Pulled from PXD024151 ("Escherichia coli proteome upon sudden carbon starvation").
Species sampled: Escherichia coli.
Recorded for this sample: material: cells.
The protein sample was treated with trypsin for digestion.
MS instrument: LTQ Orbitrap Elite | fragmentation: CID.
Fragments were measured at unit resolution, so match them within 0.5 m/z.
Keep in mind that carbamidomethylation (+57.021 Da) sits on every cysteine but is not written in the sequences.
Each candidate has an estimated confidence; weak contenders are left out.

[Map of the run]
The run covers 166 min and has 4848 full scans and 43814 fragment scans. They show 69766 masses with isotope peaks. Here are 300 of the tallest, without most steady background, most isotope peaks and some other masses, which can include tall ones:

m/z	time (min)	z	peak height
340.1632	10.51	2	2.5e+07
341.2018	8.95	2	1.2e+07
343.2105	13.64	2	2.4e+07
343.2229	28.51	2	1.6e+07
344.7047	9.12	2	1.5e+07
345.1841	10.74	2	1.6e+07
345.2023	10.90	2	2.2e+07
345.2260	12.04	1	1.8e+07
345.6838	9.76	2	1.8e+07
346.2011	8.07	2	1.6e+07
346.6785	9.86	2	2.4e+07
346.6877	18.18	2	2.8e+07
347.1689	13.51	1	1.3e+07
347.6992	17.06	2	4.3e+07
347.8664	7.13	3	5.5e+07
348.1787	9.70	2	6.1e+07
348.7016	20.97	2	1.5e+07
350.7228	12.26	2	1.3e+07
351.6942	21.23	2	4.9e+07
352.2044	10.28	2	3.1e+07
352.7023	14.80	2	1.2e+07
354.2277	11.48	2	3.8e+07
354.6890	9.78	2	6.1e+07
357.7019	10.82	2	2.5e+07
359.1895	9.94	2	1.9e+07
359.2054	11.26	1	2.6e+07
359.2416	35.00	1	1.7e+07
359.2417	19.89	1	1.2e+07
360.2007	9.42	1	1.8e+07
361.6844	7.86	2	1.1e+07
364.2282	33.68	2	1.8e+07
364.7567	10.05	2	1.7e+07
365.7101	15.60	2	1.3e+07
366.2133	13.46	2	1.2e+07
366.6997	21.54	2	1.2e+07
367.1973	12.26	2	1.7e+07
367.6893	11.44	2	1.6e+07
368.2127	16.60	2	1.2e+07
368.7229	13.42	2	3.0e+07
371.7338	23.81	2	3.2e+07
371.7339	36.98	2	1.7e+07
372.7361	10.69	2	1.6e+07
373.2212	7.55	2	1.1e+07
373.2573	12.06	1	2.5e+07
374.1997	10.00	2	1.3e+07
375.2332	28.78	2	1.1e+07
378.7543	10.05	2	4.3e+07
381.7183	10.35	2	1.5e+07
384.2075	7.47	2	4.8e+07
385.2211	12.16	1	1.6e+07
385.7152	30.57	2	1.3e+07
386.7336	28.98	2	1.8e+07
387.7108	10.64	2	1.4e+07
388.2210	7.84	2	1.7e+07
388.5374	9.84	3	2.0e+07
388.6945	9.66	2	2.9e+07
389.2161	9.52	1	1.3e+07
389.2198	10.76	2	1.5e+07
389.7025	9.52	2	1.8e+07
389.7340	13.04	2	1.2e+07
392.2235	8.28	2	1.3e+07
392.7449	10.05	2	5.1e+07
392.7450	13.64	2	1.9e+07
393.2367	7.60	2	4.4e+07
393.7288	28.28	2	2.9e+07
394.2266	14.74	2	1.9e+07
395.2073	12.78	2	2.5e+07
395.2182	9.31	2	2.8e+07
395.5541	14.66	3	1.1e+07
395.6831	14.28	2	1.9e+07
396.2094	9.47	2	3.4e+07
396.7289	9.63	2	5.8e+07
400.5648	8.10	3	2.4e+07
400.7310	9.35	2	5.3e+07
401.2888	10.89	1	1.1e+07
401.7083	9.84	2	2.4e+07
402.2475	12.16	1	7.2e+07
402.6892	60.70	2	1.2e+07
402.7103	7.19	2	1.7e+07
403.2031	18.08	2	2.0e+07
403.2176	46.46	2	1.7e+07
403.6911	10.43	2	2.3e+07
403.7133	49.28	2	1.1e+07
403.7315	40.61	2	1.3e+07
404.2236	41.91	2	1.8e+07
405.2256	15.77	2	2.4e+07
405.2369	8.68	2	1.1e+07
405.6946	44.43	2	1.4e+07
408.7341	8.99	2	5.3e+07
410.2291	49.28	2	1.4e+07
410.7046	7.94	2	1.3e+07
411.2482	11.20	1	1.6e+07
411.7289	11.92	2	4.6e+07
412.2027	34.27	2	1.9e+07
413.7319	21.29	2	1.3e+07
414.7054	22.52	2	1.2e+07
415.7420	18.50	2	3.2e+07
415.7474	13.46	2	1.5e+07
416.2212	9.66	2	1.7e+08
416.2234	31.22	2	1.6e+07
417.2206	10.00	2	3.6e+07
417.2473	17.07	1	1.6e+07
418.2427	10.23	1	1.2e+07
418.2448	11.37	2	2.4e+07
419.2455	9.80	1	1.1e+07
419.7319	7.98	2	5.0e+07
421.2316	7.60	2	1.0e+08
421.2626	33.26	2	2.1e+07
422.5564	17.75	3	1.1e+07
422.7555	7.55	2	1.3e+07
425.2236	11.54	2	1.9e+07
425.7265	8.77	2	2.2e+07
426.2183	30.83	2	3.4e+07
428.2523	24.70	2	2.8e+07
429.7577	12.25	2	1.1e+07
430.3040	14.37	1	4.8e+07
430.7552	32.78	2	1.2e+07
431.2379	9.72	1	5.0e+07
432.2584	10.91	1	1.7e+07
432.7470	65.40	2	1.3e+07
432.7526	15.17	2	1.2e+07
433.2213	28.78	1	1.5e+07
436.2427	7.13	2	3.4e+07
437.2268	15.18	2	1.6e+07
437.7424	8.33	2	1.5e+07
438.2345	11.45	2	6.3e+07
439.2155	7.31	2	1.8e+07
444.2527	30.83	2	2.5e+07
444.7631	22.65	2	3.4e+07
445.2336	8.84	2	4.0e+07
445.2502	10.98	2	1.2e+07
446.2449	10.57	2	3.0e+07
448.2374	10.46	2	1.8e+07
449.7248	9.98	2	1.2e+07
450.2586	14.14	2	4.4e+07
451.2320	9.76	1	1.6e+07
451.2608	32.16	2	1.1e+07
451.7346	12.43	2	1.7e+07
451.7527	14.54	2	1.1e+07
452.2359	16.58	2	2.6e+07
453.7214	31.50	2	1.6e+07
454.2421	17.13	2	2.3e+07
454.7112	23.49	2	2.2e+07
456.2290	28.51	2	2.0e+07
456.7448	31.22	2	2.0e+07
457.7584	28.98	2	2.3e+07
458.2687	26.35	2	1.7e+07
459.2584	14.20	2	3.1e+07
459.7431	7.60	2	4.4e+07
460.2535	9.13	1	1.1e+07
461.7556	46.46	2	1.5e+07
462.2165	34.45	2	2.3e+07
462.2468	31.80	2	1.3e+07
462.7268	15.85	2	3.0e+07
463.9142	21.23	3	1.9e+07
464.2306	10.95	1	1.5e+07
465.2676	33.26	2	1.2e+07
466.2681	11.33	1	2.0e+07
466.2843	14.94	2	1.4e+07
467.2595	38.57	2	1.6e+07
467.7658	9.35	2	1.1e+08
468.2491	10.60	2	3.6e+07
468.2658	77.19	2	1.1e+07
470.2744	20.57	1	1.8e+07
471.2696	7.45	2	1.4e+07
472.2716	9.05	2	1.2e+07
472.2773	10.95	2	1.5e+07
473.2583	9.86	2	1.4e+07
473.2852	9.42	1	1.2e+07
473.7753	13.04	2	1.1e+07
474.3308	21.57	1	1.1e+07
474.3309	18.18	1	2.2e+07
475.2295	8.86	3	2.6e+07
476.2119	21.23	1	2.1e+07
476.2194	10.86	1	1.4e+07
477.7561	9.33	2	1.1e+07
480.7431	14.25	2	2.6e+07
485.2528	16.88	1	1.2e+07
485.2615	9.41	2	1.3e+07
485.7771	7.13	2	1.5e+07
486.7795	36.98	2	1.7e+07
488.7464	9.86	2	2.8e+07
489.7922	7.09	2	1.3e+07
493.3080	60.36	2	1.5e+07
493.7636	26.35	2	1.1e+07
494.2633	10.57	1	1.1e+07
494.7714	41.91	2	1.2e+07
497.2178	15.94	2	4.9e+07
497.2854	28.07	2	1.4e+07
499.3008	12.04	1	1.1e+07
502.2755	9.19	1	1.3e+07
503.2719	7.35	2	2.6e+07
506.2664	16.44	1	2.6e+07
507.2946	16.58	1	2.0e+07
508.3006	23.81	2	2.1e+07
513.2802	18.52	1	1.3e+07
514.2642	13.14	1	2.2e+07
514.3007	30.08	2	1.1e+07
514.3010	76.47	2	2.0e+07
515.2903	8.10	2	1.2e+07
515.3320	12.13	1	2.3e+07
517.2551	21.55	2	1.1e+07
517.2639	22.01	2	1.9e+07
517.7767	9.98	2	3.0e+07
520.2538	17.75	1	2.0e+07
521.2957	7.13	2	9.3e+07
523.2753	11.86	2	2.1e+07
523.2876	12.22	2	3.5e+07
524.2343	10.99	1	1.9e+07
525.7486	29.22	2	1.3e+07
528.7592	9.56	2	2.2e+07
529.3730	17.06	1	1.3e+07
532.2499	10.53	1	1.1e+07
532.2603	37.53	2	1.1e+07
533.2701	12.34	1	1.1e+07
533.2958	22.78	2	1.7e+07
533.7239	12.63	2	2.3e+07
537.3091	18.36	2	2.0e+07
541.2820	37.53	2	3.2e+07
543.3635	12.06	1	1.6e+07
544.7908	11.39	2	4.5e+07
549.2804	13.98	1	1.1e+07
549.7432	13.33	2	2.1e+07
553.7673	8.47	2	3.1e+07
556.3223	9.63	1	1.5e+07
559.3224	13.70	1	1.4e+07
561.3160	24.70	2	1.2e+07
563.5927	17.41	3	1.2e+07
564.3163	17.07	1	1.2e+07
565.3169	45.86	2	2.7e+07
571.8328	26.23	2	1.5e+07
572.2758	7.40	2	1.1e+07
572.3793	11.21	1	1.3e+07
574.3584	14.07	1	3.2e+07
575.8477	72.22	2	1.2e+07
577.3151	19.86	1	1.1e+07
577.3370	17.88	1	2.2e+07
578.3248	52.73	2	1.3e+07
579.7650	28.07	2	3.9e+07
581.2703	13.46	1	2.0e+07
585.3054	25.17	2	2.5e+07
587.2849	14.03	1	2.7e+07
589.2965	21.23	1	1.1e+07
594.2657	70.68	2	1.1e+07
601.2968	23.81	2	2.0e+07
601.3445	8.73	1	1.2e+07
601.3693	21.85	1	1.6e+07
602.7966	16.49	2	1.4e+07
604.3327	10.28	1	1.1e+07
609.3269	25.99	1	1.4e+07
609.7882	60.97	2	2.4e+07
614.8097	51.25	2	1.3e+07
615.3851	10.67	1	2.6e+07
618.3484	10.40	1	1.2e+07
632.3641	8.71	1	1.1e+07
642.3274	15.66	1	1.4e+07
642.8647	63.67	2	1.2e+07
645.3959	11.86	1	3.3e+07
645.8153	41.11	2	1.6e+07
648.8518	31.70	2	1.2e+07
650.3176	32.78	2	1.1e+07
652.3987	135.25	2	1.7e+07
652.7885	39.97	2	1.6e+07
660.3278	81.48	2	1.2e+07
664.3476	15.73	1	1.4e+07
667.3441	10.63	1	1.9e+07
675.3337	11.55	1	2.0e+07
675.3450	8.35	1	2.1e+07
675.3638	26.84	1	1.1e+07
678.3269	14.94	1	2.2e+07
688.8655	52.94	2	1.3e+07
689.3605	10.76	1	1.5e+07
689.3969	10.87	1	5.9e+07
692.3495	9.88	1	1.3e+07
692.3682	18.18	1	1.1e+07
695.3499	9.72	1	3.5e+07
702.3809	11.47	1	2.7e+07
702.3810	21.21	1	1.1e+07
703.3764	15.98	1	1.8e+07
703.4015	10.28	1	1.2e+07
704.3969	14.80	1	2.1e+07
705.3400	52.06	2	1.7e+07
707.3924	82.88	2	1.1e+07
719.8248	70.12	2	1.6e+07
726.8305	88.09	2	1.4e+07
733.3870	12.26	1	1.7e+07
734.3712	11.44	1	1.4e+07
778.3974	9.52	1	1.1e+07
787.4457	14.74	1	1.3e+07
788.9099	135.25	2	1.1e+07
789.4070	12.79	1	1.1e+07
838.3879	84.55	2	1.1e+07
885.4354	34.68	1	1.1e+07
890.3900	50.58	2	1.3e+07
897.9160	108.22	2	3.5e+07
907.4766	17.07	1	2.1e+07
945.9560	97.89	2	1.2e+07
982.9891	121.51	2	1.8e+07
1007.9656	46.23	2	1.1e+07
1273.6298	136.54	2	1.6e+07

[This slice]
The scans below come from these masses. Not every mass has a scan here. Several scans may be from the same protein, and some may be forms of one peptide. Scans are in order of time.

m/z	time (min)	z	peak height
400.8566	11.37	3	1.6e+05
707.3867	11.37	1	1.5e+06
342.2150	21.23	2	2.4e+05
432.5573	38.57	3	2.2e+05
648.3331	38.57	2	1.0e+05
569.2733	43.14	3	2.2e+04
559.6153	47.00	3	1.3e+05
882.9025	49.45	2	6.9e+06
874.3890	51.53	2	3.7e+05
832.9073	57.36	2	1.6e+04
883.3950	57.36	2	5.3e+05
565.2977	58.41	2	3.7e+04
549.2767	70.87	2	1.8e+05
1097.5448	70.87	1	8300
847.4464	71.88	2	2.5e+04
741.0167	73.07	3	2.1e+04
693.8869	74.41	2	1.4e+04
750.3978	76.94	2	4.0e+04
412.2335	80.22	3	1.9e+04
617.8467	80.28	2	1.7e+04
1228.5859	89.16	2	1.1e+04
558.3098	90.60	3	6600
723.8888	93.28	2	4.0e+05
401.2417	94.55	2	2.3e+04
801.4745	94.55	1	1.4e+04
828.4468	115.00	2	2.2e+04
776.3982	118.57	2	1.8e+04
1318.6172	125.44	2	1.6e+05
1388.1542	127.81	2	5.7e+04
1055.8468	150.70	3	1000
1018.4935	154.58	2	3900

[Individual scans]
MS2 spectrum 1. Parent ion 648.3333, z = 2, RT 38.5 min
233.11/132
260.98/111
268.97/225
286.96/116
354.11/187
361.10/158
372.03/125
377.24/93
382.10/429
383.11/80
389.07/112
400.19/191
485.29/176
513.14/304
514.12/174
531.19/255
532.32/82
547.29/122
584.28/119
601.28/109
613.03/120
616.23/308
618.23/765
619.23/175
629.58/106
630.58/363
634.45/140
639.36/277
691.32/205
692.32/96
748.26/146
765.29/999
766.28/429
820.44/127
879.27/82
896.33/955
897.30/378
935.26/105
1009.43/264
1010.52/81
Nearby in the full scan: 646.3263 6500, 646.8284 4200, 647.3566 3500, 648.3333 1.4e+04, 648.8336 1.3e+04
Fragment matches:
| m/z | ion |
|---|---|
| 618.23 | y5+ |
| 765.29 | y6+ +F |
| 896.33 | y7+ +M |
| 1009.43 | y8+ +I |
| 584.28 | y10++ +GT |
| 286.96 | b4+ |
| 879.27 | b9+ |
| 601.28 | y5-NH3+ |
| 268.97 | b4-H2O+ |
| 382.10 | b5-H2O+ |
| 400.19 | b5+ or y3-NH3+ |
| 513.14 | b6-H2O+ or y4-H2O+ |
| 531.19 | y4+ or b6+ |
| 639.36 | prec-H2O++ |
| 619.23 | y5+ isotope |
| 766.28 | y6+ isotope |
| 897.30 | y7+ isotope |
| 1010.52 | y8+ isotope |
First choice: AGGTIMFSNNKR
Match confidence: very strong
Protein: Ribosomal RNA large subunit methyltransferase K/L (rlmL, P75864)

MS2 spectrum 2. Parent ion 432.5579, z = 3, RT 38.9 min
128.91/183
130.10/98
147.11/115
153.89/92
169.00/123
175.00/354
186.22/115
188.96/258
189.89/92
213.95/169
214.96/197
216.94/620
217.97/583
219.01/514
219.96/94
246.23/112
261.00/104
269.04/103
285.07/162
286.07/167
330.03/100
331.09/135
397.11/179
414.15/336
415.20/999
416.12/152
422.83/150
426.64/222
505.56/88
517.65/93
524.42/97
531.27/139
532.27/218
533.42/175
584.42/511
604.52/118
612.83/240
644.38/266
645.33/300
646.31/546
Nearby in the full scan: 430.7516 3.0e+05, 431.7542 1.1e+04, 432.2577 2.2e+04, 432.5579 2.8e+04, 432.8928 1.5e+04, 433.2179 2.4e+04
Fragment matches:
| m/z | ion |
|---|---|
| 175.00 | y1+ +R |
| 505.56 | y8++ |
| 584.42 | y10++ +GT |
| 612.83 | y11++ +G |
| 128.91 | b2+ +AG |
| 186.22 | b3+ +G |
| 285.07 | y2-H2O+ |
| 269.04 | b4-H2O+ |
| 531.27 | y4+ or b6+ |
| 426.64 | prec-H2O+++ |
First choice: AGGTIMFSNNKR
Match confidence: very strong
Protein: Ribosomal RNA large subunit methyltransferase K/L (rlmL, P75864)

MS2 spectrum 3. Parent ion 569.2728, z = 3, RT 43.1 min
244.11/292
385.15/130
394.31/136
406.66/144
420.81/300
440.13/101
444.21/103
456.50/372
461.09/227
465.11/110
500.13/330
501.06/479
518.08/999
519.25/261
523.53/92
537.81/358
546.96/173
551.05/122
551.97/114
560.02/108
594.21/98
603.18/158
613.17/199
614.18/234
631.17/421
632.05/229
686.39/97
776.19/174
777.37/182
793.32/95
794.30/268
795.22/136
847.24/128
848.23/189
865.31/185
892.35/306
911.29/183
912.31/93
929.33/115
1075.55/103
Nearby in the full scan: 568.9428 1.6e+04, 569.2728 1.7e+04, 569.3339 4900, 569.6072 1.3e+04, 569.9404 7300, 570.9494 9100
Fragment matches:
| m/z | ion |
|---|---|
| 461.09 | y4+ |
| 518.08 | y5+ +G |
| 631.17 | y6+ +I |
| 794.30 | y7+ +Y |
| 865.31 | y8+ +A |
| 444.21 | b4+ |
| 420.81 | b8++ |
| 456.50 | b9++ +A |
| 537.81 | b10++ +Y |
| 500.13 | y5-H2O+ |
| 501.06 | y5-NH3+ |
| 613.17 | y6-H2O+ |
| 776.19 | y7-H2O+ |
| 614.18 | y6-NH3+ or b12-H2O++ |
| 632.05 | y6+ isotope |
| 795.22 | y7+ isotope |
First choice: RTDAQN(-nh3)TAAYIGNGDR
Match confidence: weak
Next best: RTDAQ(-nh3)NTAAYIGNGDR - very weak
Protein: Outer membrane porin C (ompC, P06996), if the peptide is right

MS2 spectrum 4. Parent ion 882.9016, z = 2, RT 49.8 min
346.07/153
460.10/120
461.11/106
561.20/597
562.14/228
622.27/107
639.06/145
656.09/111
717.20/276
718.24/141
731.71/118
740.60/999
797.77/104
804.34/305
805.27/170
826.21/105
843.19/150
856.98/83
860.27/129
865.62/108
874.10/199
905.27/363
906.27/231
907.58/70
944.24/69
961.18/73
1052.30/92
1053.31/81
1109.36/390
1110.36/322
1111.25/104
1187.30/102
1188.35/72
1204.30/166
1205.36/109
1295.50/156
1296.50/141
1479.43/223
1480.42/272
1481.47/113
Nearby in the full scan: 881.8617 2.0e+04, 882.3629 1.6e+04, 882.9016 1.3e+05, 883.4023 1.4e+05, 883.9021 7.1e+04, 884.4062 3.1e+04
Fragment matches:
| m/z | ion |
|---|---|
| 346.07 | y3+ +NGR |
| 460.10 | y4+ +N |
| 561.20 | y5+ +T |
| 717.20 | y7+ +GV |
| 804.34 | y8+ +S |
| 905.27 | y9+ +T |
| 1052.30 | y10+ +F |
| 1109.36 | y11+ +G |
| 1295.50 | y13+ +GE |
| 1479.43 | y15+ +PS |
| 740.60 | y15++ |
| 797.77 | y16++ +N |
| 826.21 | y17++ +G |
| 656.09 | b7+ |
| 860.27 | b9+ +GF |
| 961.18 | b10+ +T |
| 1204.30 | b13+ +SGV |
| 639.06 | b7-NH3+ |
| 843.19 | b9-NH3+ |
| 944.24 | b10-NH3+ |
| 1187.30 | b13-NH3+ |
| 562.14 | y5+ isotope |
| 718.24 | y7+ isotope |
| 805.27 | y8+ isotope |
| 906.27 | y9+ isotope |
| 1110.36 | y11+ isotope |
| 1188.35 | b13-NH3+ isotope |
| 1205.36 | b13+ isotope |
| 1296.50 | y13+ isotope |
First choice: NGNPSGEGFTSGVTNNGR
Match confidence: very strong
Protein: Outer membrane porin C (ompC, P06996)

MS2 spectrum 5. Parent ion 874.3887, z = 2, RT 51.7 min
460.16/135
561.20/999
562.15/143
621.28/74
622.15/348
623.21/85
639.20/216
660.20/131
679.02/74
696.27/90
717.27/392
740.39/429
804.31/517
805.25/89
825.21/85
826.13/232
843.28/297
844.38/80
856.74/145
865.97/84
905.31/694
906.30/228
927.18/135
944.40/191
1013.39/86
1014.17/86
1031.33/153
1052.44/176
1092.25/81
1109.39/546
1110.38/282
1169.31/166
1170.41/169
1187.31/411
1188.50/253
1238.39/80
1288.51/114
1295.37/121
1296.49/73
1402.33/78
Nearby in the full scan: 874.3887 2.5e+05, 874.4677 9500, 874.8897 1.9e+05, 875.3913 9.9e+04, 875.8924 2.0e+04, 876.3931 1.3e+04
Fragment matches:
| m/z | ion |
|---|---|
| 460.16 | y4+ |
| 561.20 | y5+ +T |
| 660.20 | y6+ +V |
| 717.27 | y7+ +G |
| 804.31 | y8+ +S |
| 905.31 | y9+ +T |
| 1052.44 | y10+ +F |
| 1109.39 | y11+ +G |
| 1238.39 | y12+ +E |
| 1295.37 | y13+ +G |
| 740.39 | y15++ +PS |
| 639.20 | b7+ |
| 696.27 | b8+ +G |
| 843.28 | b9+ +F |
| 944.40 | b10+ +T |
| 1031.33 | b11+ +S |
| 1187.31 | b13+ +GV |
| 1288.51 | b14+ +T |
| 1402.33 | b15+ +N |
| 621.28 | b7-H2O+ |
| 622.15 | b7-NH3+ |
| 679.02 | b8-NH3+ |
| 825.21 | b9-H2O+ |
| 826.13 | b9-NH3+ |
| 927.18 | b10-NH3+ |
| 1013.39 | b11-H2O+ |
| 1170.41 | b13-NH3+ |
| 562.15 | y5+ isotope |
| 623.21 | b7-NH3+ isotope |
| 805.25 | y8+ isotope |
| 844.38 | b9+ isotope |
| 906.30 | y9+ isotope |
| 1110.38 | y11+ isotope |
| 1188.50 | b13+ isotope |
| 1296.49 | y13+ isotope |
First choice: NGN(-nh3)PSGEGFTSGVTNNGR
Match confidence: weak
Next best: N(-nh3)GNPSGEGFTSGVTNNGR - very weak
Protein: Outer membrane porin C (ompC, P06996), if the peptide is right

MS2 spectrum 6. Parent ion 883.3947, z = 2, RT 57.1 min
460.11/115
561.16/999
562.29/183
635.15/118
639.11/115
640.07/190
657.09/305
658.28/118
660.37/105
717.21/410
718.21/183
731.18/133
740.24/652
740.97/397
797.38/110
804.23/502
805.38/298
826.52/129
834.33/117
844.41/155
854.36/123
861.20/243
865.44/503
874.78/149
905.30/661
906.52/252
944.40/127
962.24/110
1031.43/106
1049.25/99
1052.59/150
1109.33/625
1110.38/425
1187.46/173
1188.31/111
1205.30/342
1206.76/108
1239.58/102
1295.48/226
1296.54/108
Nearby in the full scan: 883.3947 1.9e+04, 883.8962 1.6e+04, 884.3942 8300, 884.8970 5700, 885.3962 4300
Compared with scan 4, this peptide measures about 0.99 Da heavier. Recurring here: that scan's y5+, y7+, y8+, y9+, y11+, y13+, y15++ and y16++.
Fragment matches:
| m/z | ion |
|---|---|
| 460.11 | y4+ |
| 561.16 | y5+ +T |
| 717.21 | y7+ +GV |
| 804.23 | y8+ +S |
| 905.30 | y9+ +T |
| 1109.33 | y11+ +GF |
| 1295.48 | y13+ +GE |
| 740.24 | y15++ +PS |
| 797.38 | y16++ +N |
| 657.09 | b7+ |
| 861.20 | b9+ +GF |
| 962.24 | b10+ +T |
| 1049.25 | b11+ +S |
| 1205.30 | b13+ +GV |
| 639.11 | b7-H2O+ |
| 640.07 | b7-NH3+ |
| 1187.46 | b13-H2O+ |
| 562.29 | y5+ isotope |
| 658.28 | b7+ isotope |
| 718.21 | y7+ isotope |
| 805.38 | y8+ isotope |
| 1110.38 | y11+ isotope |
| 1296.54 | y13+ isotope |
First choice: N(deam)GNPSGEGFTSGVTNNGR
Match confidence: strong
Protein: Outer membrane porin C (ompC, P06996)

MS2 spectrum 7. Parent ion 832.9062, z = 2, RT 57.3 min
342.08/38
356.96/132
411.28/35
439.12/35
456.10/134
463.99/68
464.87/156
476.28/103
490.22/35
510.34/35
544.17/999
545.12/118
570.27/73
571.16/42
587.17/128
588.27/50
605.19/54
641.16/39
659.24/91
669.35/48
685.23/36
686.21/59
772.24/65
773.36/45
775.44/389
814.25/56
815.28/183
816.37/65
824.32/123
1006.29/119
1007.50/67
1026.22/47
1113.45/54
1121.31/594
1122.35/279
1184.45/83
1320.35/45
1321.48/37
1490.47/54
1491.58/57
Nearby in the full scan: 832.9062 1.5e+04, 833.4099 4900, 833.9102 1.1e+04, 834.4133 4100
Fragment matches:
| m/z | ion |
|---|---|
| 544.17 | y5+ |
| 659.24 | y6+ +D |
| 772.24 | y7+ +I |
| 464.87 | y8++ +R |
| 775.44 | y14++ |
| 463.99 | b4+ |
| 1006.29 | b9+ |
| 1121.31 | b10+ +D |
| 1320.35 | b12+ +AQ |
| 1490.47 | b14+ +VA |
| 456.10 | y4-NH3+ |
| 641.16 | y6-H2O+ |
| 1113.45 | y10-NH3+ |
| 1184.45 | y11-NH3+ |
| 605.19 | b6-NH3+ |
| 545.12 | y5+ isotope |
| 1122.35 | b10+ isotope |
| 1321.48 | b12+ isotope |
| 1491.58 | b14+ isotope |
First choice: DYNAASDRIDAQVAR
Match confidence: very strong
Protein: Flagellar hook-associated protein 2 (fliD, P24216)

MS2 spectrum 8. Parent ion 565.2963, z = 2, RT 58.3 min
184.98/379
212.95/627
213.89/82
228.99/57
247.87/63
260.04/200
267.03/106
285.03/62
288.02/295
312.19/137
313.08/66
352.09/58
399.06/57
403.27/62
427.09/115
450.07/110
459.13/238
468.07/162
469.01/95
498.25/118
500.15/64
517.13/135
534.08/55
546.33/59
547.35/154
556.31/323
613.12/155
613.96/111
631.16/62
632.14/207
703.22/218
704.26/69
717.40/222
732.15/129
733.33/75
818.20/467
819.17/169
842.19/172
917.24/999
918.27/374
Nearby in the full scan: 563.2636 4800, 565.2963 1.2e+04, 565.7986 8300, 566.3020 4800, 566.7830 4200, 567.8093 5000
Fragment matches:
| m/z | ion |
|---|---|
| 288.02 | y2+ +IR |
| 403.27 | y3+ +D |
| 517.13 | y4+ +N |
| 632.14 | y5+ +D |
| 703.22 | y6+ +A |
| 352.09 | y6++ |
| 818.20 | y7+ +D |
| 917.24 | y8+ +V |
| 459.13 | y8++ |
| 212.95 | b2+ +LV |
| 312.19 | b3+ +V |
| 427.09 | b4+ +D |
| 498.25 | b5+ +A |
| 613.12 | b6+ +D |
| 842.19 | b8+ +ND |
| 450.07 | y8-H2O++ |
| 184.98 | a2+ |
| 399.06 | a4+ |
| 556.31 | prec-H2O++ |
| 704.26 | y6+ isotope |
| 819.17 | y7+ isotope |
| 918.27 | y8+ isotope |
First choice: LVVDADNDIR
Match confidence: very strong
Protein: Zinc/cadmium/lead-transporting P-type ATPase (zntA, P37617)

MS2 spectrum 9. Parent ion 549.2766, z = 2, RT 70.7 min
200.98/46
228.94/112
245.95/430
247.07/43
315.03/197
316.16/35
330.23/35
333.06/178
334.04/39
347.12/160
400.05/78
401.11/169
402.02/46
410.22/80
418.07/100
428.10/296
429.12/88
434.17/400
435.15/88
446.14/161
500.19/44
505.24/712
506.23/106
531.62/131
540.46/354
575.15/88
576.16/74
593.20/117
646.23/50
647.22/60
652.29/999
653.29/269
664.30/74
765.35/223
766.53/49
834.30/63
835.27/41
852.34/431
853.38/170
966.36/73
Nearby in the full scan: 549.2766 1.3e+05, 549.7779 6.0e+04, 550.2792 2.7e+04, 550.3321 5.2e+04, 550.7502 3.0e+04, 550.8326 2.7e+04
Fragment matches:
| m/z | ion |
|---|---|
| 347.12 | y3+ +TAR |
| 434.17 | y4+ +S |
| 505.24 | y5+ +A |
| 652.29 | y6+ +F |
| 765.35 | y7+ +L |
| 966.36 | y9+ +NS |
| 333.06 | b3+ +MNS |
| 446.14 | b4+ +L |
| 593.20 | b5+ +F |
| 664.30 | b6+ +A |
| 330.23 | y3-NH3+ |
| 228.94 | b2-NH3+ |
| 315.03 | b3-H2O+ |
| 428.10 | b4-H2O+ |
| 575.15 | b5-H2O+ |
| 646.23 | b6-H2O+ |
| 647.22 | b6-NH3+ |
| 418.07 | a4+ |
| 245.95 | b2+ or y2+ |
| 852.34 | y8+ or b8+ |
| 540.46 | prec-H2O++ |
| 435.15 | y4+ isotope |
| 506.23 | y5+ isotope |
| 653.29 | y6+ isotope |
| 766.53 | y7+ isotope |
First choice: MNSLFASTAR
Match confidence: very strong
Protein: Ribosomal RNA large subunit methyltransferase K/L (rlmL, P75864)

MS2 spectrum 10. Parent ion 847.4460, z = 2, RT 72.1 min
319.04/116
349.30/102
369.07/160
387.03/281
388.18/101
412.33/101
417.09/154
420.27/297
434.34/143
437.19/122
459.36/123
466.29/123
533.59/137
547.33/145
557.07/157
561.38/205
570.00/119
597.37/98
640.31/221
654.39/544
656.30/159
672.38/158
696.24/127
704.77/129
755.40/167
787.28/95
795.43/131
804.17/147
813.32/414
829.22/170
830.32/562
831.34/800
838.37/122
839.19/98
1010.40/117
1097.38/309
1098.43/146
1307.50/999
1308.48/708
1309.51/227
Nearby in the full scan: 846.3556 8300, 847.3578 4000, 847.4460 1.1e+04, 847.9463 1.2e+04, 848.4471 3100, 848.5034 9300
Fragment matches:
| m/z | ion |
|---|---|
| 319.04 | y3+ +TAK |
| 640.31 | y6+ +SSF |
| 1010.40 | y9+ +NQQ |
| 1097.38 | y10+ +S |
| 1307.50 | y12+ +PI |
| 654.39 | y12++ |
| 704.77 | y13++ +T |
| 387.03 | b4+ |
| 597.37 | b6+ +PI |
| 369.07 | b4-H2O+ |
| 656.30 | a7+ |
| 466.29 | y4+ or b5-H2O+ |
| 838.37 | prec-H2O++ |
| 388.18 | b4+ isotope |
| 1098.43 | y10+ isotope |
| 1308.48 | y12+ isotope |
First choice: ATLTPISNQQSSFTAK
Match confidence: strong
Protein: Flagellar hook-associated protein 2 (fliD, P24216)

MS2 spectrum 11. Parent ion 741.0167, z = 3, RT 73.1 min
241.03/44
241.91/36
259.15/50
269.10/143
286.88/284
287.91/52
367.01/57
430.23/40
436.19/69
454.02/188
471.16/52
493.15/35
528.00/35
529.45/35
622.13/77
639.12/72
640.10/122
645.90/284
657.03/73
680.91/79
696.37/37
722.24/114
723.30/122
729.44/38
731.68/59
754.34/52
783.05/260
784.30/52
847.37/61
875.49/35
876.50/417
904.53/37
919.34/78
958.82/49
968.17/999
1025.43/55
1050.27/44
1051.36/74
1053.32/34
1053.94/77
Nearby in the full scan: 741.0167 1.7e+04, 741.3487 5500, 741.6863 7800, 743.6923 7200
Against scan 6, this peptide measures about 455.25 Da heavier. Recurring here: scan 6's b7+. Moved by the same mass, divided by the ion's charge: that scan's y15++ to 968.17 (y19++ here), y16++ to 1025.43 (y20++ here).
Fragment matches:
| m/z | ion |
|---|---|
| 680.91 | y13++ |
| 754.34 | y14++ +F |
| 783.05 | y15++ +G |
| 847.37 | y16++ +E |
| 919.34 | y18++ +SG |
| 968.17 | y19++ +P |
| 645.90 | y19+++ |
| 1025.43 | y20++ +N(deam) |
| 1053.94 | y21++ +G |
| 286.88 | b3+ +NGN(deam) |
| 471.16 | b5+ +PS |
| 528.00 | b6+ +G |
| 657.03 | b7+ +E |
| 269.10 | b3-H2O+ |
| 367.01 | b4-NH3+ |
| 454.02 | b5-NH3+ |
| 639.12 | b7-H2O+ |
| 640.10 | b7-NH3+ |
First choice: NGN(deam)PSGEGFTSGVTNNGRDALR
Match confidence: weak
Next best: N(deam)GNPSGEGFTSGVTNNGRDALR - very weak
Protein: Outer membrane porin C (ompC, P06996), if the peptide is right

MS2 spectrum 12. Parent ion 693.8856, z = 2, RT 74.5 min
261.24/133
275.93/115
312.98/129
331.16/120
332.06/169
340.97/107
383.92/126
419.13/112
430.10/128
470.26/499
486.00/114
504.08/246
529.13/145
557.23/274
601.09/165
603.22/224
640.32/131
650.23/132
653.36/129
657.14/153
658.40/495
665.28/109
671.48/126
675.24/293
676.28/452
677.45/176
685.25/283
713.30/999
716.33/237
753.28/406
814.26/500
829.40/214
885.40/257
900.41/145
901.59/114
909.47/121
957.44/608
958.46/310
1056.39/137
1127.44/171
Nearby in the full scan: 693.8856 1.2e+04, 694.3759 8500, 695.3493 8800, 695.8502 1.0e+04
Fragment matches:
| m/z | ion |
|---|---|
| 332.06 | y3+ +GKK |
| 504.08 | y5+ +GD |
| 603.22 | y6+ +V |
| 716.33 | y7+ +I |
| 829.40 | y8+ +L |
| 900.41 | y9+ +A |
| 957.44 | y10+ +G |
| 1056.39 | y11+ +V |
| 557.23 | y12++ +G |
| 430.10 | b5+ |
| 470.26 | y10-H2O++ |
| 312.98 | b4-H2O+ |
| 958.46 | y10+ isotope |
First choice: DASGVGALIVGDGKK
Match confidence: very strong
Protein: Flagellar hook-associated protein 2 (fliD, P24216)

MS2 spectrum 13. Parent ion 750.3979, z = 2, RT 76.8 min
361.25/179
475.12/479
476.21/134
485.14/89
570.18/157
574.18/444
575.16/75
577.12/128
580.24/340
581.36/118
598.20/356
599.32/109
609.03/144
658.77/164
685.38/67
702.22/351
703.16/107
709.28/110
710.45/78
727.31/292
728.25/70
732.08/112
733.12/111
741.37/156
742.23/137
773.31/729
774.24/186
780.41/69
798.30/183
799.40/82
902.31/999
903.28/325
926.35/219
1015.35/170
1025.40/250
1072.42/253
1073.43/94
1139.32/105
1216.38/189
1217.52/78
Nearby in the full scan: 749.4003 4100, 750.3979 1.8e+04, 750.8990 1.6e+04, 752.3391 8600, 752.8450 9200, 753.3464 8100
Fragment matches:
| m/z | ion |
|---|---|
| 361.25 | y3+ +GER |
| 475.12 | y4+ +N |
| 574.18 | y5+ +V |
| 702.22 | y6+ +Q |
| 773.31 | y7+ +A |
| 902.31 | y8+ +E |
| 1015.35 | y9+ +I |
| 1072.42 | y10+ +G |
| 1216.38 | y12+ +GS |
| 609.03 | y12++ |
| 485.14 | b6+ |
| 598.20 | b7+ +I |
| 727.31 | b8+ +E |
| 798.30 | b9+ +A |
| 926.35 | b10+ +Q |
| 1025.40 | b11+ +V |
| 685.38 | y6-NH3+ |
| 709.28 | b8-H2O+ |
| 780.41 | b9-H2O+ |
| 580.24 | y11++ or b7-H2O+ |
| 741.37 | prec-H2O++ |
| 476.21 | y4+ isotope |
| 575.16 | y5+ isotope |
| 599.32 | b7+ isotope |
| 703.16 | y6+ isotope |
| 728.25 | b8+ isotope |
| 774.24 | y7+ isotope |
| 799.40 | b9+ isotope |
| 903.28 | y8+ isotope |
| 1073.43 | y10+ isotope |
| 1217.52 | y12+ isotope |
First choice: ALVGSGIEAQVNGER
Match confidence: very strong
Protein: Zinc/cadmium/lead-transporting P-type ATPase (zntA, P37617)

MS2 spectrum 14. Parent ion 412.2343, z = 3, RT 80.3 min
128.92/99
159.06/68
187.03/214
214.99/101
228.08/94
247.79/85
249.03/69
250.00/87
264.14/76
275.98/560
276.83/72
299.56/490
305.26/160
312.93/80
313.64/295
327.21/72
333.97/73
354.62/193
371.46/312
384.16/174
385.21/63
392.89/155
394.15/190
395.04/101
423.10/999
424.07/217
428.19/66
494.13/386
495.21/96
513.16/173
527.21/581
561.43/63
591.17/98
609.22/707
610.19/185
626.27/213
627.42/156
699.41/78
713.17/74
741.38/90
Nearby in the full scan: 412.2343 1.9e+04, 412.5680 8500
Fragment matches:
| m/z | ion |
|---|---|
| 275.98 | y2+ +TR |
| 423.10 | y3+ +F |
| 494.13 | y4+ +A |
| 609.22 | y5+ +D |
| 354.62 | y6++ +V |
| 228.08 | b2+ +VK |
| 527.21 | b5+ +DAI |
| 264.14 | b5++ |
| 626.27 | b6+ +V |
| 313.64 | b6++ |
| 741.38 | b7+ +D |
| 371.46 | b7++ |
| 591.17 | y5-H2O+ |
| 305.26 | y5++ or b6-NH3++ |
| 424.07 | y3+ isotope |
| 495.21 | y4+ isotope |
| 610.19 | y5+ isotope |
First choice: VKDAIVDAFTR
Match confidence: very strong
Protein: Ribosomal RNA large subunit methyltransferase K/L (rlmL, P75864)

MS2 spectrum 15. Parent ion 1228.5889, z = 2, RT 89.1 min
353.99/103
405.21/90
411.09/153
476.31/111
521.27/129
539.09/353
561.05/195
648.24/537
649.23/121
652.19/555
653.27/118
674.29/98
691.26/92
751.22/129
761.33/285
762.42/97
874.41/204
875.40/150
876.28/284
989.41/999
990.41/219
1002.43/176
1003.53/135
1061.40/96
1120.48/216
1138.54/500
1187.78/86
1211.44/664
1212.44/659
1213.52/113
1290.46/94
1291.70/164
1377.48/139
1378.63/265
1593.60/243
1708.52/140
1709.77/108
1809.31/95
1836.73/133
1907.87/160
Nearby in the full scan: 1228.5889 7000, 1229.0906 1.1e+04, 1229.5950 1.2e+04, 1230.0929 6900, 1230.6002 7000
Fragment matches:
| m/z | ion |
|---|---|
| 476.31 | y4+ |
| 648.24 | y6+ +GD |
| 761.33 | y7+ +L |
| 874.41 | y8+ +L |
| 1002.43 | y10+ +GA |
| 1290.46 | y13+ +SSN |
| 1377.48 | y14+ +S |
| 1061.40 | b11-H2O+ |
| 649.23 | y6+ isotope |
| 762.42 | y7+ isotope |
| 1003.53 | y10+ isotope |
First choice: YTAVDAGADSQSSSNGALLGDSTLR
Match confidence: strong
Protein: Flagellar hook-associated protein 2 (fliD, P24216)

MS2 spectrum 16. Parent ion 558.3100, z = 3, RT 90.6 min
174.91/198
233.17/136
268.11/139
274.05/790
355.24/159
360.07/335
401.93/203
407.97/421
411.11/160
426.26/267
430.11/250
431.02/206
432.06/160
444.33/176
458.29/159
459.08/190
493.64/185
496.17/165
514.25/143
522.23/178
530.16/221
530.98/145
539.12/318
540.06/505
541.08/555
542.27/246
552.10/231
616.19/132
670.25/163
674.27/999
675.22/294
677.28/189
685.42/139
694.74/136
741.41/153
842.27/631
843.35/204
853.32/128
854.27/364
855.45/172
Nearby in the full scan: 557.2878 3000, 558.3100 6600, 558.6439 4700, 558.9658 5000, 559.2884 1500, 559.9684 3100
Fragment matches:
| m/z | ion |
|---|---|
| 174.91 | y1+ +R |
| 674.27 | y6+ |
| 401.93 | y7++ +K |
| 458.29 | y8++ +L |
| 493.64 | y9++ +A |
| 616.19 | y11++ +LM |
| 411.11 | y11+++ |
| 694.74 | y13++ +SA |
| 268.11 | b3-NH3+ |
| 355.24 | b4-NH3+ |
| 426.26 | b5-NH3+ |
| 670.25 | b7-NH3+ |
| 540.06 | b11-H2O++ |
| 675.22 | y6+ isotope |
First choice: QGVSALMALKPETATR
Match confidence: strong
Protein: Zinc/cadmium/lead-transporting P-type ATPase (zntA, P37617)

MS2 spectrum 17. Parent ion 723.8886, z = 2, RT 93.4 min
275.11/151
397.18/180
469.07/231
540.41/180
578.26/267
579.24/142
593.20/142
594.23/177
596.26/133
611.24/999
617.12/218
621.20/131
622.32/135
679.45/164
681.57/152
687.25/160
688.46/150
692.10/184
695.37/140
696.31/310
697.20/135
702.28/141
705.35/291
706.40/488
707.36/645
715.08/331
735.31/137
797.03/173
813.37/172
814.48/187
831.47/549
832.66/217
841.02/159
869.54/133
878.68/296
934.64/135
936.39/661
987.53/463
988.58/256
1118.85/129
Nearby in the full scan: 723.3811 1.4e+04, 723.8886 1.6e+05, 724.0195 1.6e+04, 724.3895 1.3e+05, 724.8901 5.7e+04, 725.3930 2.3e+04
Fragment matches: no assignments
First choice: no peptide assigned

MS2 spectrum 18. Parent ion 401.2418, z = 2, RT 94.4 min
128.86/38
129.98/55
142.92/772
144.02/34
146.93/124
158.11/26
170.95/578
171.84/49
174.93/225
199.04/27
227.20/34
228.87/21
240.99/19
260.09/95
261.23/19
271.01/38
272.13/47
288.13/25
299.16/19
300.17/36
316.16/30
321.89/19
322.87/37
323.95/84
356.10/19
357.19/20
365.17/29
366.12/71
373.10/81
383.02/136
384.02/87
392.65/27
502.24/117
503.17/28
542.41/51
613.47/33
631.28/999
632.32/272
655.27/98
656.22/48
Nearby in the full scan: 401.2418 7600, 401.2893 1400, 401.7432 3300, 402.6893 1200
Fragment matches:
| m/z | ion |
|---|---|
| 146.93 | y1+ +K |
| 260.09 | y2+ +L |
| 373.10 | y3+ +L |
| 502.24 | y4+ +E |
| 631.28 | y5+ +E |
| 316.16 | y5++ |
| 170.95 | b2+ +GL |
| 300.17 | b3+ +E |
| 655.27 | b6+ +ELL |
| 129.98 | y1-NH3+ |
| 142.92 | a2+ |
| 272.13 | a3+ |
| 503.17 | y4+ isotope |
| 632.32 | y5+ isotope |
| 656.22 | b6+ isotope |
First choice: GLEELLK
Match confidence: very strong
Protein: Ribosomal RNA large subunit methyltransferase K/L (rlmL, P75864)

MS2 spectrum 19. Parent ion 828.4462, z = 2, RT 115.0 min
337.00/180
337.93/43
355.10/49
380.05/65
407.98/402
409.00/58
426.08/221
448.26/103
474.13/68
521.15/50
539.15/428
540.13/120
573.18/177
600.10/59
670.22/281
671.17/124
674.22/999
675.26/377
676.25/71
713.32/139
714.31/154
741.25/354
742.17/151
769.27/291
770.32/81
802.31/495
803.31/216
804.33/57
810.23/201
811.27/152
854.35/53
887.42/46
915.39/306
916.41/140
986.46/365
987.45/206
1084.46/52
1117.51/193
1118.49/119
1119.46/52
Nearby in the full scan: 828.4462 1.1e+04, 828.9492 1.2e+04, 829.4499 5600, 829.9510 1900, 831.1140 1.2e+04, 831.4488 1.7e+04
Fragment matches:
| m/z | ion |
|---|---|
| 448.26 | y4+ |
| 674.22 | y6+ +PE |
| 802.31 | y7+ +K |
| 915.39 | y8+ +L |
| 986.46 | y9+ +A |
| 1117.51 | y10+ +M |
| 355.10 | b4+ |
| 426.08 | b5+ +A |
| 539.15 | b6+ +L |
| 670.22 | b7+ +M |
| 741.25 | b8+ +A |
| 854.35 | b9+ +L |
| 337.00 | b4-H2O+ |
| 407.98 | b5-H2O+ |
| 521.15 | b6-H2O+ |
| 540.13 | b6+ isotope |
| 671.17 | b7+ isotope |
| 675.26 | y6+ isotope |
| 742.17 | b8+ isotope |
| 803.31 | y7+ isotope |
| 916.41 | y8+ isotope |
| 987.45 | y9+ isotope |
| 1118.49 | y10+ isotope |
First choice: (pyro)-QGVSALMALKPETATR
Match confidence: very strong
Protein: Zinc/cadmium/lead-transporting P-type ATPase (zntA, P37617)

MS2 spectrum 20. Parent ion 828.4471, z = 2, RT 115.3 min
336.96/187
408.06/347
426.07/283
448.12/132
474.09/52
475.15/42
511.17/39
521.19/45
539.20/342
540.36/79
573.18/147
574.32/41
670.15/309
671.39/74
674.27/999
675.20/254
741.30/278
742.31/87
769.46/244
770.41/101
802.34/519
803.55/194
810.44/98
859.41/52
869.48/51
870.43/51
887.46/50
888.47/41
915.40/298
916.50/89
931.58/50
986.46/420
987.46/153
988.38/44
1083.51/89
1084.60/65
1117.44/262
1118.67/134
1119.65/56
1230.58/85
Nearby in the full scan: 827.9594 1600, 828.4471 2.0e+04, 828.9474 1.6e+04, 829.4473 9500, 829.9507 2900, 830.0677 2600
The same precursor as scan 19 and at about the same time. Shared peaks include that scan's b7+, b8+, y4+, y6+, y7+, y8+, y9+ and y10+.
Fragment matches:
| m/z | ion |
|---|---|
| 448.12 | y4+ |
| 674.27 | y6+ +PE |
| 802.34 | y7+ +K |
| 915.40 | y8+ +L |
| 986.46 | y9+ +A |
| 1117.44 | y10+ +M |
| 1230.58 | y11+ +L |
| 426.07 | b5+ |
| 539.20 | b6+ +L |
| 670.15 | b7+ +M |
| 741.30 | b8+ +A |
| 336.96 | b4-H2O+ |
| 408.06 | b5-H2O+ |
| 521.19 | b6-H2O+ |
| 511.17 | a6+ |
| 540.36 | b6+ isotope |
| 675.20 | y6+ isotope |
| 742.31 | b8+ isotope |
| 916.50 | y8+ isotope |
| 987.46 | y9+ isotope |
First choice: (pyro)-QGVSALMALKPETATR
Match confidence: very strong
Protein: Zinc/cadmium/lead-transporting P-type ATPase (zntA, P37617)

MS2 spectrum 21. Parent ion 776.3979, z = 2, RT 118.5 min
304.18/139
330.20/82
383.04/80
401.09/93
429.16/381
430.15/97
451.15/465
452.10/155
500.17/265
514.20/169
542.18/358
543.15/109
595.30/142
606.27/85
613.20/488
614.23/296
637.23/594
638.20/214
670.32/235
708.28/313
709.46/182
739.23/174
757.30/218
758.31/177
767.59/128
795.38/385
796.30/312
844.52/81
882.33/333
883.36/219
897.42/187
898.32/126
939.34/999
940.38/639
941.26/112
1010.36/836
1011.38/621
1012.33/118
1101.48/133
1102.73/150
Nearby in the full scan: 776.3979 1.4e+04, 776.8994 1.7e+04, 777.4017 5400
Fragment matches:
| m/z | ion |
|---|---|
| 304.18 | y2+ +ER |
| 451.15 | y3+ +F |
| 637.23 | y4+ +W |
| 708.28 | y5+ +A |
| 795.38 | y6+ +S |
| 882.33 | y7+ +S |
| 939.34 | y8+ +G |
| 1010.36 | y9+ +A |
| 429.16 | b4+ |
| 542.18 | b5+ +I |
| 613.20 | b6+ +A |
| 670.32 | b7+ +G |
| 757.30 | b8+ +S |
| 1101.48 | b11+ +SAW |
| 595.30 | b6-H2O+ |
| 739.23 | b8-H2O+ |
| 897.42 | b10-H2O+ |
| 401.09 | a4+ |
| 514.20 | a5+ |
| 767.59 | prec-H2O++ |
| 430.15 | b4+ isotope |
| 452.10 | y3+ isotope |
| 543.15 | b5+ isotope |
| 638.20 | y4+ isotope |
| 709.46 | y5+ isotope |
| 883.36 | y7+ isotope |
| 898.32 | b10-H2O+ isotope |
| 940.38 | y8+ isotope |
| 1011.38 | y9+ isotope |
First choice: VITDIAGSSAWFER
Match confidence: very strong
Protein: Nicotinamide-nucleotide amidohydrolase PncC (pncC, P0A6G3)

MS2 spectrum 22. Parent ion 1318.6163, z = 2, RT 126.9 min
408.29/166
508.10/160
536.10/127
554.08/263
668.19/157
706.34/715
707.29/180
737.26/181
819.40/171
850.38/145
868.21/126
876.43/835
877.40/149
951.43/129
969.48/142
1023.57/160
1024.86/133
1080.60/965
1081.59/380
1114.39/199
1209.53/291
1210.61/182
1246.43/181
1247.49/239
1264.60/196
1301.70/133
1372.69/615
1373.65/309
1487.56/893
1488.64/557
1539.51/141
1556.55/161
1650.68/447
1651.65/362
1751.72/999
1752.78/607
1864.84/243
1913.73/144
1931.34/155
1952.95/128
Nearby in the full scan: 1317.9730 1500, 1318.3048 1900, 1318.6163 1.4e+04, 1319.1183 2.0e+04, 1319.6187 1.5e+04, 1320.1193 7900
Fragment matches:
| m/z | ion |
|---|---|
| 408.29 | y4+ |
| 706.34 | y8+ |
| 819.40 | y9+ +I |
| 876.43 | y10+ +G |
| 1023.57 | y11+ +F |
| 1080.60 | y12+ +G |
| 1209.53 | y13+ +E |
| 1372.69 | y14+ +Y |
| 1487.56 | y15+ +D |
| 1650.68 | y16+ +Y |
| 1751.72 | y17+ +T |
| 1864.84 | y18+ +I |
| 1264.60 | b13+ |
| 1556.55 | b15+ +YE |
| 554.08 | b6-NH3+ |
| 668.19 | b8-NH3+ |
| 868.21 | b10-NH3+ |
| 969.48 | b11-NH3+ |
| 1246.43 | b13-H2O+ |
| 1247.49 | b13-NH3+ |
| 1539.51 | b15-NH3+ |
| 1913.73 | b19-NH3+ |
| 707.29 | y8+ isotope |
| 877.40 | y10+ isotope |
| 1081.59 | y12+ isotope |
| 1210.61 | y13+ isotope |
| 1373.65 | y14+ isotope |
| 1488.64 | y15+ isotope |
| 1651.65 | y16+ isotope |
| 1752.78 | y17+ isotope |
First choice: QNGDGVGGSITYDYEGFGIGGAISSSK
Match confidence: weak
Next best: QNGDGVGGSITYDYEGFGIGAAVSSSK - weak
Protein: Outer membrane porin C (ompC, P06996), if the peptide is right

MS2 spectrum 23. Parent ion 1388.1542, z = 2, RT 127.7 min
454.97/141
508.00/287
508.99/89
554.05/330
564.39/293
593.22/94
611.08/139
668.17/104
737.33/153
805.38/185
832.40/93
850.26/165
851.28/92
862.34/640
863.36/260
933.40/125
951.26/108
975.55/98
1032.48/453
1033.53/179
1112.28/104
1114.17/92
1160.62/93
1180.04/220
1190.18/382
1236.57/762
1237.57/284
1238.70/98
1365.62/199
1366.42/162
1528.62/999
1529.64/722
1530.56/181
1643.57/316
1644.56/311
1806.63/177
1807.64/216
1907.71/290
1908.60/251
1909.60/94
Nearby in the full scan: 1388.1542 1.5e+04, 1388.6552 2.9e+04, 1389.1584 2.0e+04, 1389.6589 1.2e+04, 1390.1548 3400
Fragment matches:
| m/z | ion |
|---|---|
| 564.39 | y5+ |
| 805.38 | y8+ +GAI |
| 862.34 | y9+ +G |
| 975.55 | y10+ +I |
| 1032.48 | y11+ +G |
| 1236.57 | y13+ +GF |
| 1365.62 | y14+ +E |
| 1528.62 | y15+ +Y |
| 1643.57 | y16+ +D |
| 1806.63 | y17+ +Y |
| 1907.71 | y18+ +T |
| 454.97 | b5+ |
| 554.05 | b6+ +V |
| 611.08 | b7+ +G |
| 668.17 | b8+ +G |
| 593.22 | b7-H2O+ |
| 737.33 | b9-H2O+ |
| 850.26 | b10-H2O+ |
| 951.26 | b11-H2O+ |
| 863.36 | y9+ isotope |
| 1033.53 | y11+ isotope |
| 1237.57 | y13+ isotope |
| 1529.64 | y15+ isotope |
| 1644.56 | y16+ isotope |
| 1807.64 | y17+ isotope |
| 1908.60 | y18+ isotope |
First choice: (pyro)-QNGDGVGGSITYDYEGFGIGGAISSSKR
Match confidence: very strong
Protein: Outer membrane porin C (ompC, P06996)

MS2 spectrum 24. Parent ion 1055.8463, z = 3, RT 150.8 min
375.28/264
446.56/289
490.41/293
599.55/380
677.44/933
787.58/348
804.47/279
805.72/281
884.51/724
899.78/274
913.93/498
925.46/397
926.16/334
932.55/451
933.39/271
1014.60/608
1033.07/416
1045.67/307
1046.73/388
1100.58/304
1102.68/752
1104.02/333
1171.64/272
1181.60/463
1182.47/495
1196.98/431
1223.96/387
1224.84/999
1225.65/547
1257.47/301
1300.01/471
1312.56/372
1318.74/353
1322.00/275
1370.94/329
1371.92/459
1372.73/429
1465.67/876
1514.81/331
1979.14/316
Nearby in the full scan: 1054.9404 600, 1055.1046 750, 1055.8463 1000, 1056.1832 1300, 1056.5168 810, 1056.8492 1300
Fragment matches:
| m/z | ion |
|---|---|
| 375.28 | y3+ +ISR |
| 490.41 | y4+ +D |
| 804.47 | y6+ +QW |
| 932.55 | y7+ +Q |
| 1045.67 | y8+ +L |
| 1102.68 | y9+ +G |
| 1318.74 | y11+ +ES |
| 1465.67 | y12+ +F |
| 884.51 | b9+ |
| 1514.81 | b14+ |
| 1181.60 | b21++ |
| 1171.64 | y10-H2O+ |
| 933.39 | y7+ isotope |
First choice: SGALQEQVANKMQEWFESGLQQWDISR
Match confidence: strong
Protein: Methionine--tRNA ligase (metG, P00959)

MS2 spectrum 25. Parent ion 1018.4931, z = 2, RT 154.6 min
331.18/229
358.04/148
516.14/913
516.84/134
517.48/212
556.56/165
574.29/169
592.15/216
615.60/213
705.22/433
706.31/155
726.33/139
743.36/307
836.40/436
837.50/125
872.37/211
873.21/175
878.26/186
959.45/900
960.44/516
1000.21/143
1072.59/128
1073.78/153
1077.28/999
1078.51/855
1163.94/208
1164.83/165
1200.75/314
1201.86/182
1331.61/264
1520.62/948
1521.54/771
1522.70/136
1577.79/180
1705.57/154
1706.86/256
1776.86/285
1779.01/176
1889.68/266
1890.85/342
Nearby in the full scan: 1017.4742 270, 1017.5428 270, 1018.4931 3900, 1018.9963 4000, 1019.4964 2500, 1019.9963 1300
Fragment matches:
| m/z | ion |
|---|---|
| 331.18 | y3+ +ALK |
| 516.14 | y5+ +GQ |
| 615.60 | y6+ +V |
| 743.36 | y7+ +Q |
| 872.37 | y8+ +E |
| 959.45 | y9+ +S |
| 1072.59 | y10+ +L |
| 1200.75 | y11+ +Q |
| 1331.61 | y12+ +M |
| 592.15 | b5+ |
| 705.22 | b6+ +L |
| 836.40 | b7+ +M |
| 1077.28 | b9+ +QL |
| 1520.62 | b13+ |
| 1577.79 | b14+ +G |
| 1705.57 | b15+ +Q |
| 1776.86 | b16+ +A |
| 1889.68 | b17+ +L |
| 726.33 | y7-NH3+ |
| 358.04 | b3-H2O+ |
| 574.29 | b5-H2O+ |
| 706.31 | b6+ isotope |
| 837.50 | b7+ isotope |
| 960.44 | y9+ isotope |
| 1201.86 | y11+ isotope |
| 1521.54 | b13+ isotope |
| 1890.85 | b17+ isotope |
First choice: (fo)-MTDSELMQLSEQVGQALK
Match confidence: strong
Protein: Nicotinamide-nucleotide amidohydrolase PncC (pncC, P0A6G3)

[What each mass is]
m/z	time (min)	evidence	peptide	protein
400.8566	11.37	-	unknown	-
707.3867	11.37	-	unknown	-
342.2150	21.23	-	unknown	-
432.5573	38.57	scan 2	AGGTIMFSNNKR	rlmL
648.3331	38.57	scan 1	AGGTIMFSNNKR	rlmL
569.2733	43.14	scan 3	RTDAQN(-nh3)TAAYIGNGDR (only a guess)	ompC, if the peptide is right
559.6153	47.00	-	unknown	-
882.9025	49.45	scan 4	NGNPSGEGFTSGVTNNGR	ompC
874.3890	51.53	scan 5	NGN(-nh3)PSGEGFTSGVTNNGR (only a guess)	ompC, if the peptide is right
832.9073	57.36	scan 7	DYNAASDRIDAQVAR	fliD
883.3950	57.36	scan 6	N(deam)GNPSGEGFTSGVTNNGR	ompC
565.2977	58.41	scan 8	LVVDADNDIR	zntA
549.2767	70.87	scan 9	MNSLFASTAR	rlmL
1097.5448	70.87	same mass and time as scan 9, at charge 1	MNSLFASTAR	rlmL
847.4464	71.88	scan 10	ATLTPISNQQSSFTAK	fliD
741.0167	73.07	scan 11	NGN(deam)PSGEGFTSGVTNNGRDALR (uncertain)	ompC, if the peptide is right
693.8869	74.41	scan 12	DASGVGALIVGDGKK	fliD
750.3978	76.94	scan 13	ALVGSGIEAQVNGER	zntA
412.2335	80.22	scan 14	VKDAIVDAFTR	rlmL
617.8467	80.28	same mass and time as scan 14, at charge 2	VKDAIVDAFTR	rlmL
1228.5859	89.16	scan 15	YTAVDAGADSQSSSNGALLGDSTLR	fliD
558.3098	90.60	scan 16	QGVSALMALKPETATR	zntA
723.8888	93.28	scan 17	unknown	-
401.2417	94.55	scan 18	GLEELLK	rlmL
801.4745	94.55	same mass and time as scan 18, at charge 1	GLEELLK	rlmL
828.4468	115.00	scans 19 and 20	(pyro)-QGVSALMALKPETATR	zntA
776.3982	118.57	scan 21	VITDIAGSSAWFER	pncC
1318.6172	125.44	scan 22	QNGDGVGGSITYDYEGFGIGGAISSSK (only a guess)	ompC, if the peptide is right
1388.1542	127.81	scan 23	(pyro)-QNGDGVGGSITYDYEGFGIGGAISSSKR	ompC
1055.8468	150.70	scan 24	SGALQEQVANKMQEWFESGLQQWDISR	metG
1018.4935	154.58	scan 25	(fo)-MTDSELMQLSEQVGQALK	pncC

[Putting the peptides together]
- Scans 1, 2, 9, 14 and 18: 4 peptides of Ribosomal RNA large subunit methyltransferase K/L (rlmL, P75864). These scans cover residues 1-17, 112-122 and 648-659 of its 702 residues.
- Scans 4, 6 and 23: 2 peptides of Outer membrane porin C (ompC, P06996). These scans cover residues 174-191 and 196-223 of its 367 residues. Scans 3, 5, 11 and 22 may belong here too.
- Scans 7, 10, 12 and 15: 4 peptides of Flagellar hook-associated protein 2 (fliD, P24216). These scans cover residues 28-43, 295-319, 369-383 and 421-435 of its 468 residues.
- Scans 8, 13, 16, 19 and 20: 3 peptides of Zinc/cadmium/lead-transporting P-type ATPase (zntA, P37617). These scans cover residues 88-97, 226-241 and 500-514 of its 732 residues.
- Scans 21 and 25: 2 peptides of Nicotinamide-nucleotide amidohydrolase PncC (pncC, P0A6G3). These scans cover residues 1-18 and 38-51 of its 165 residues.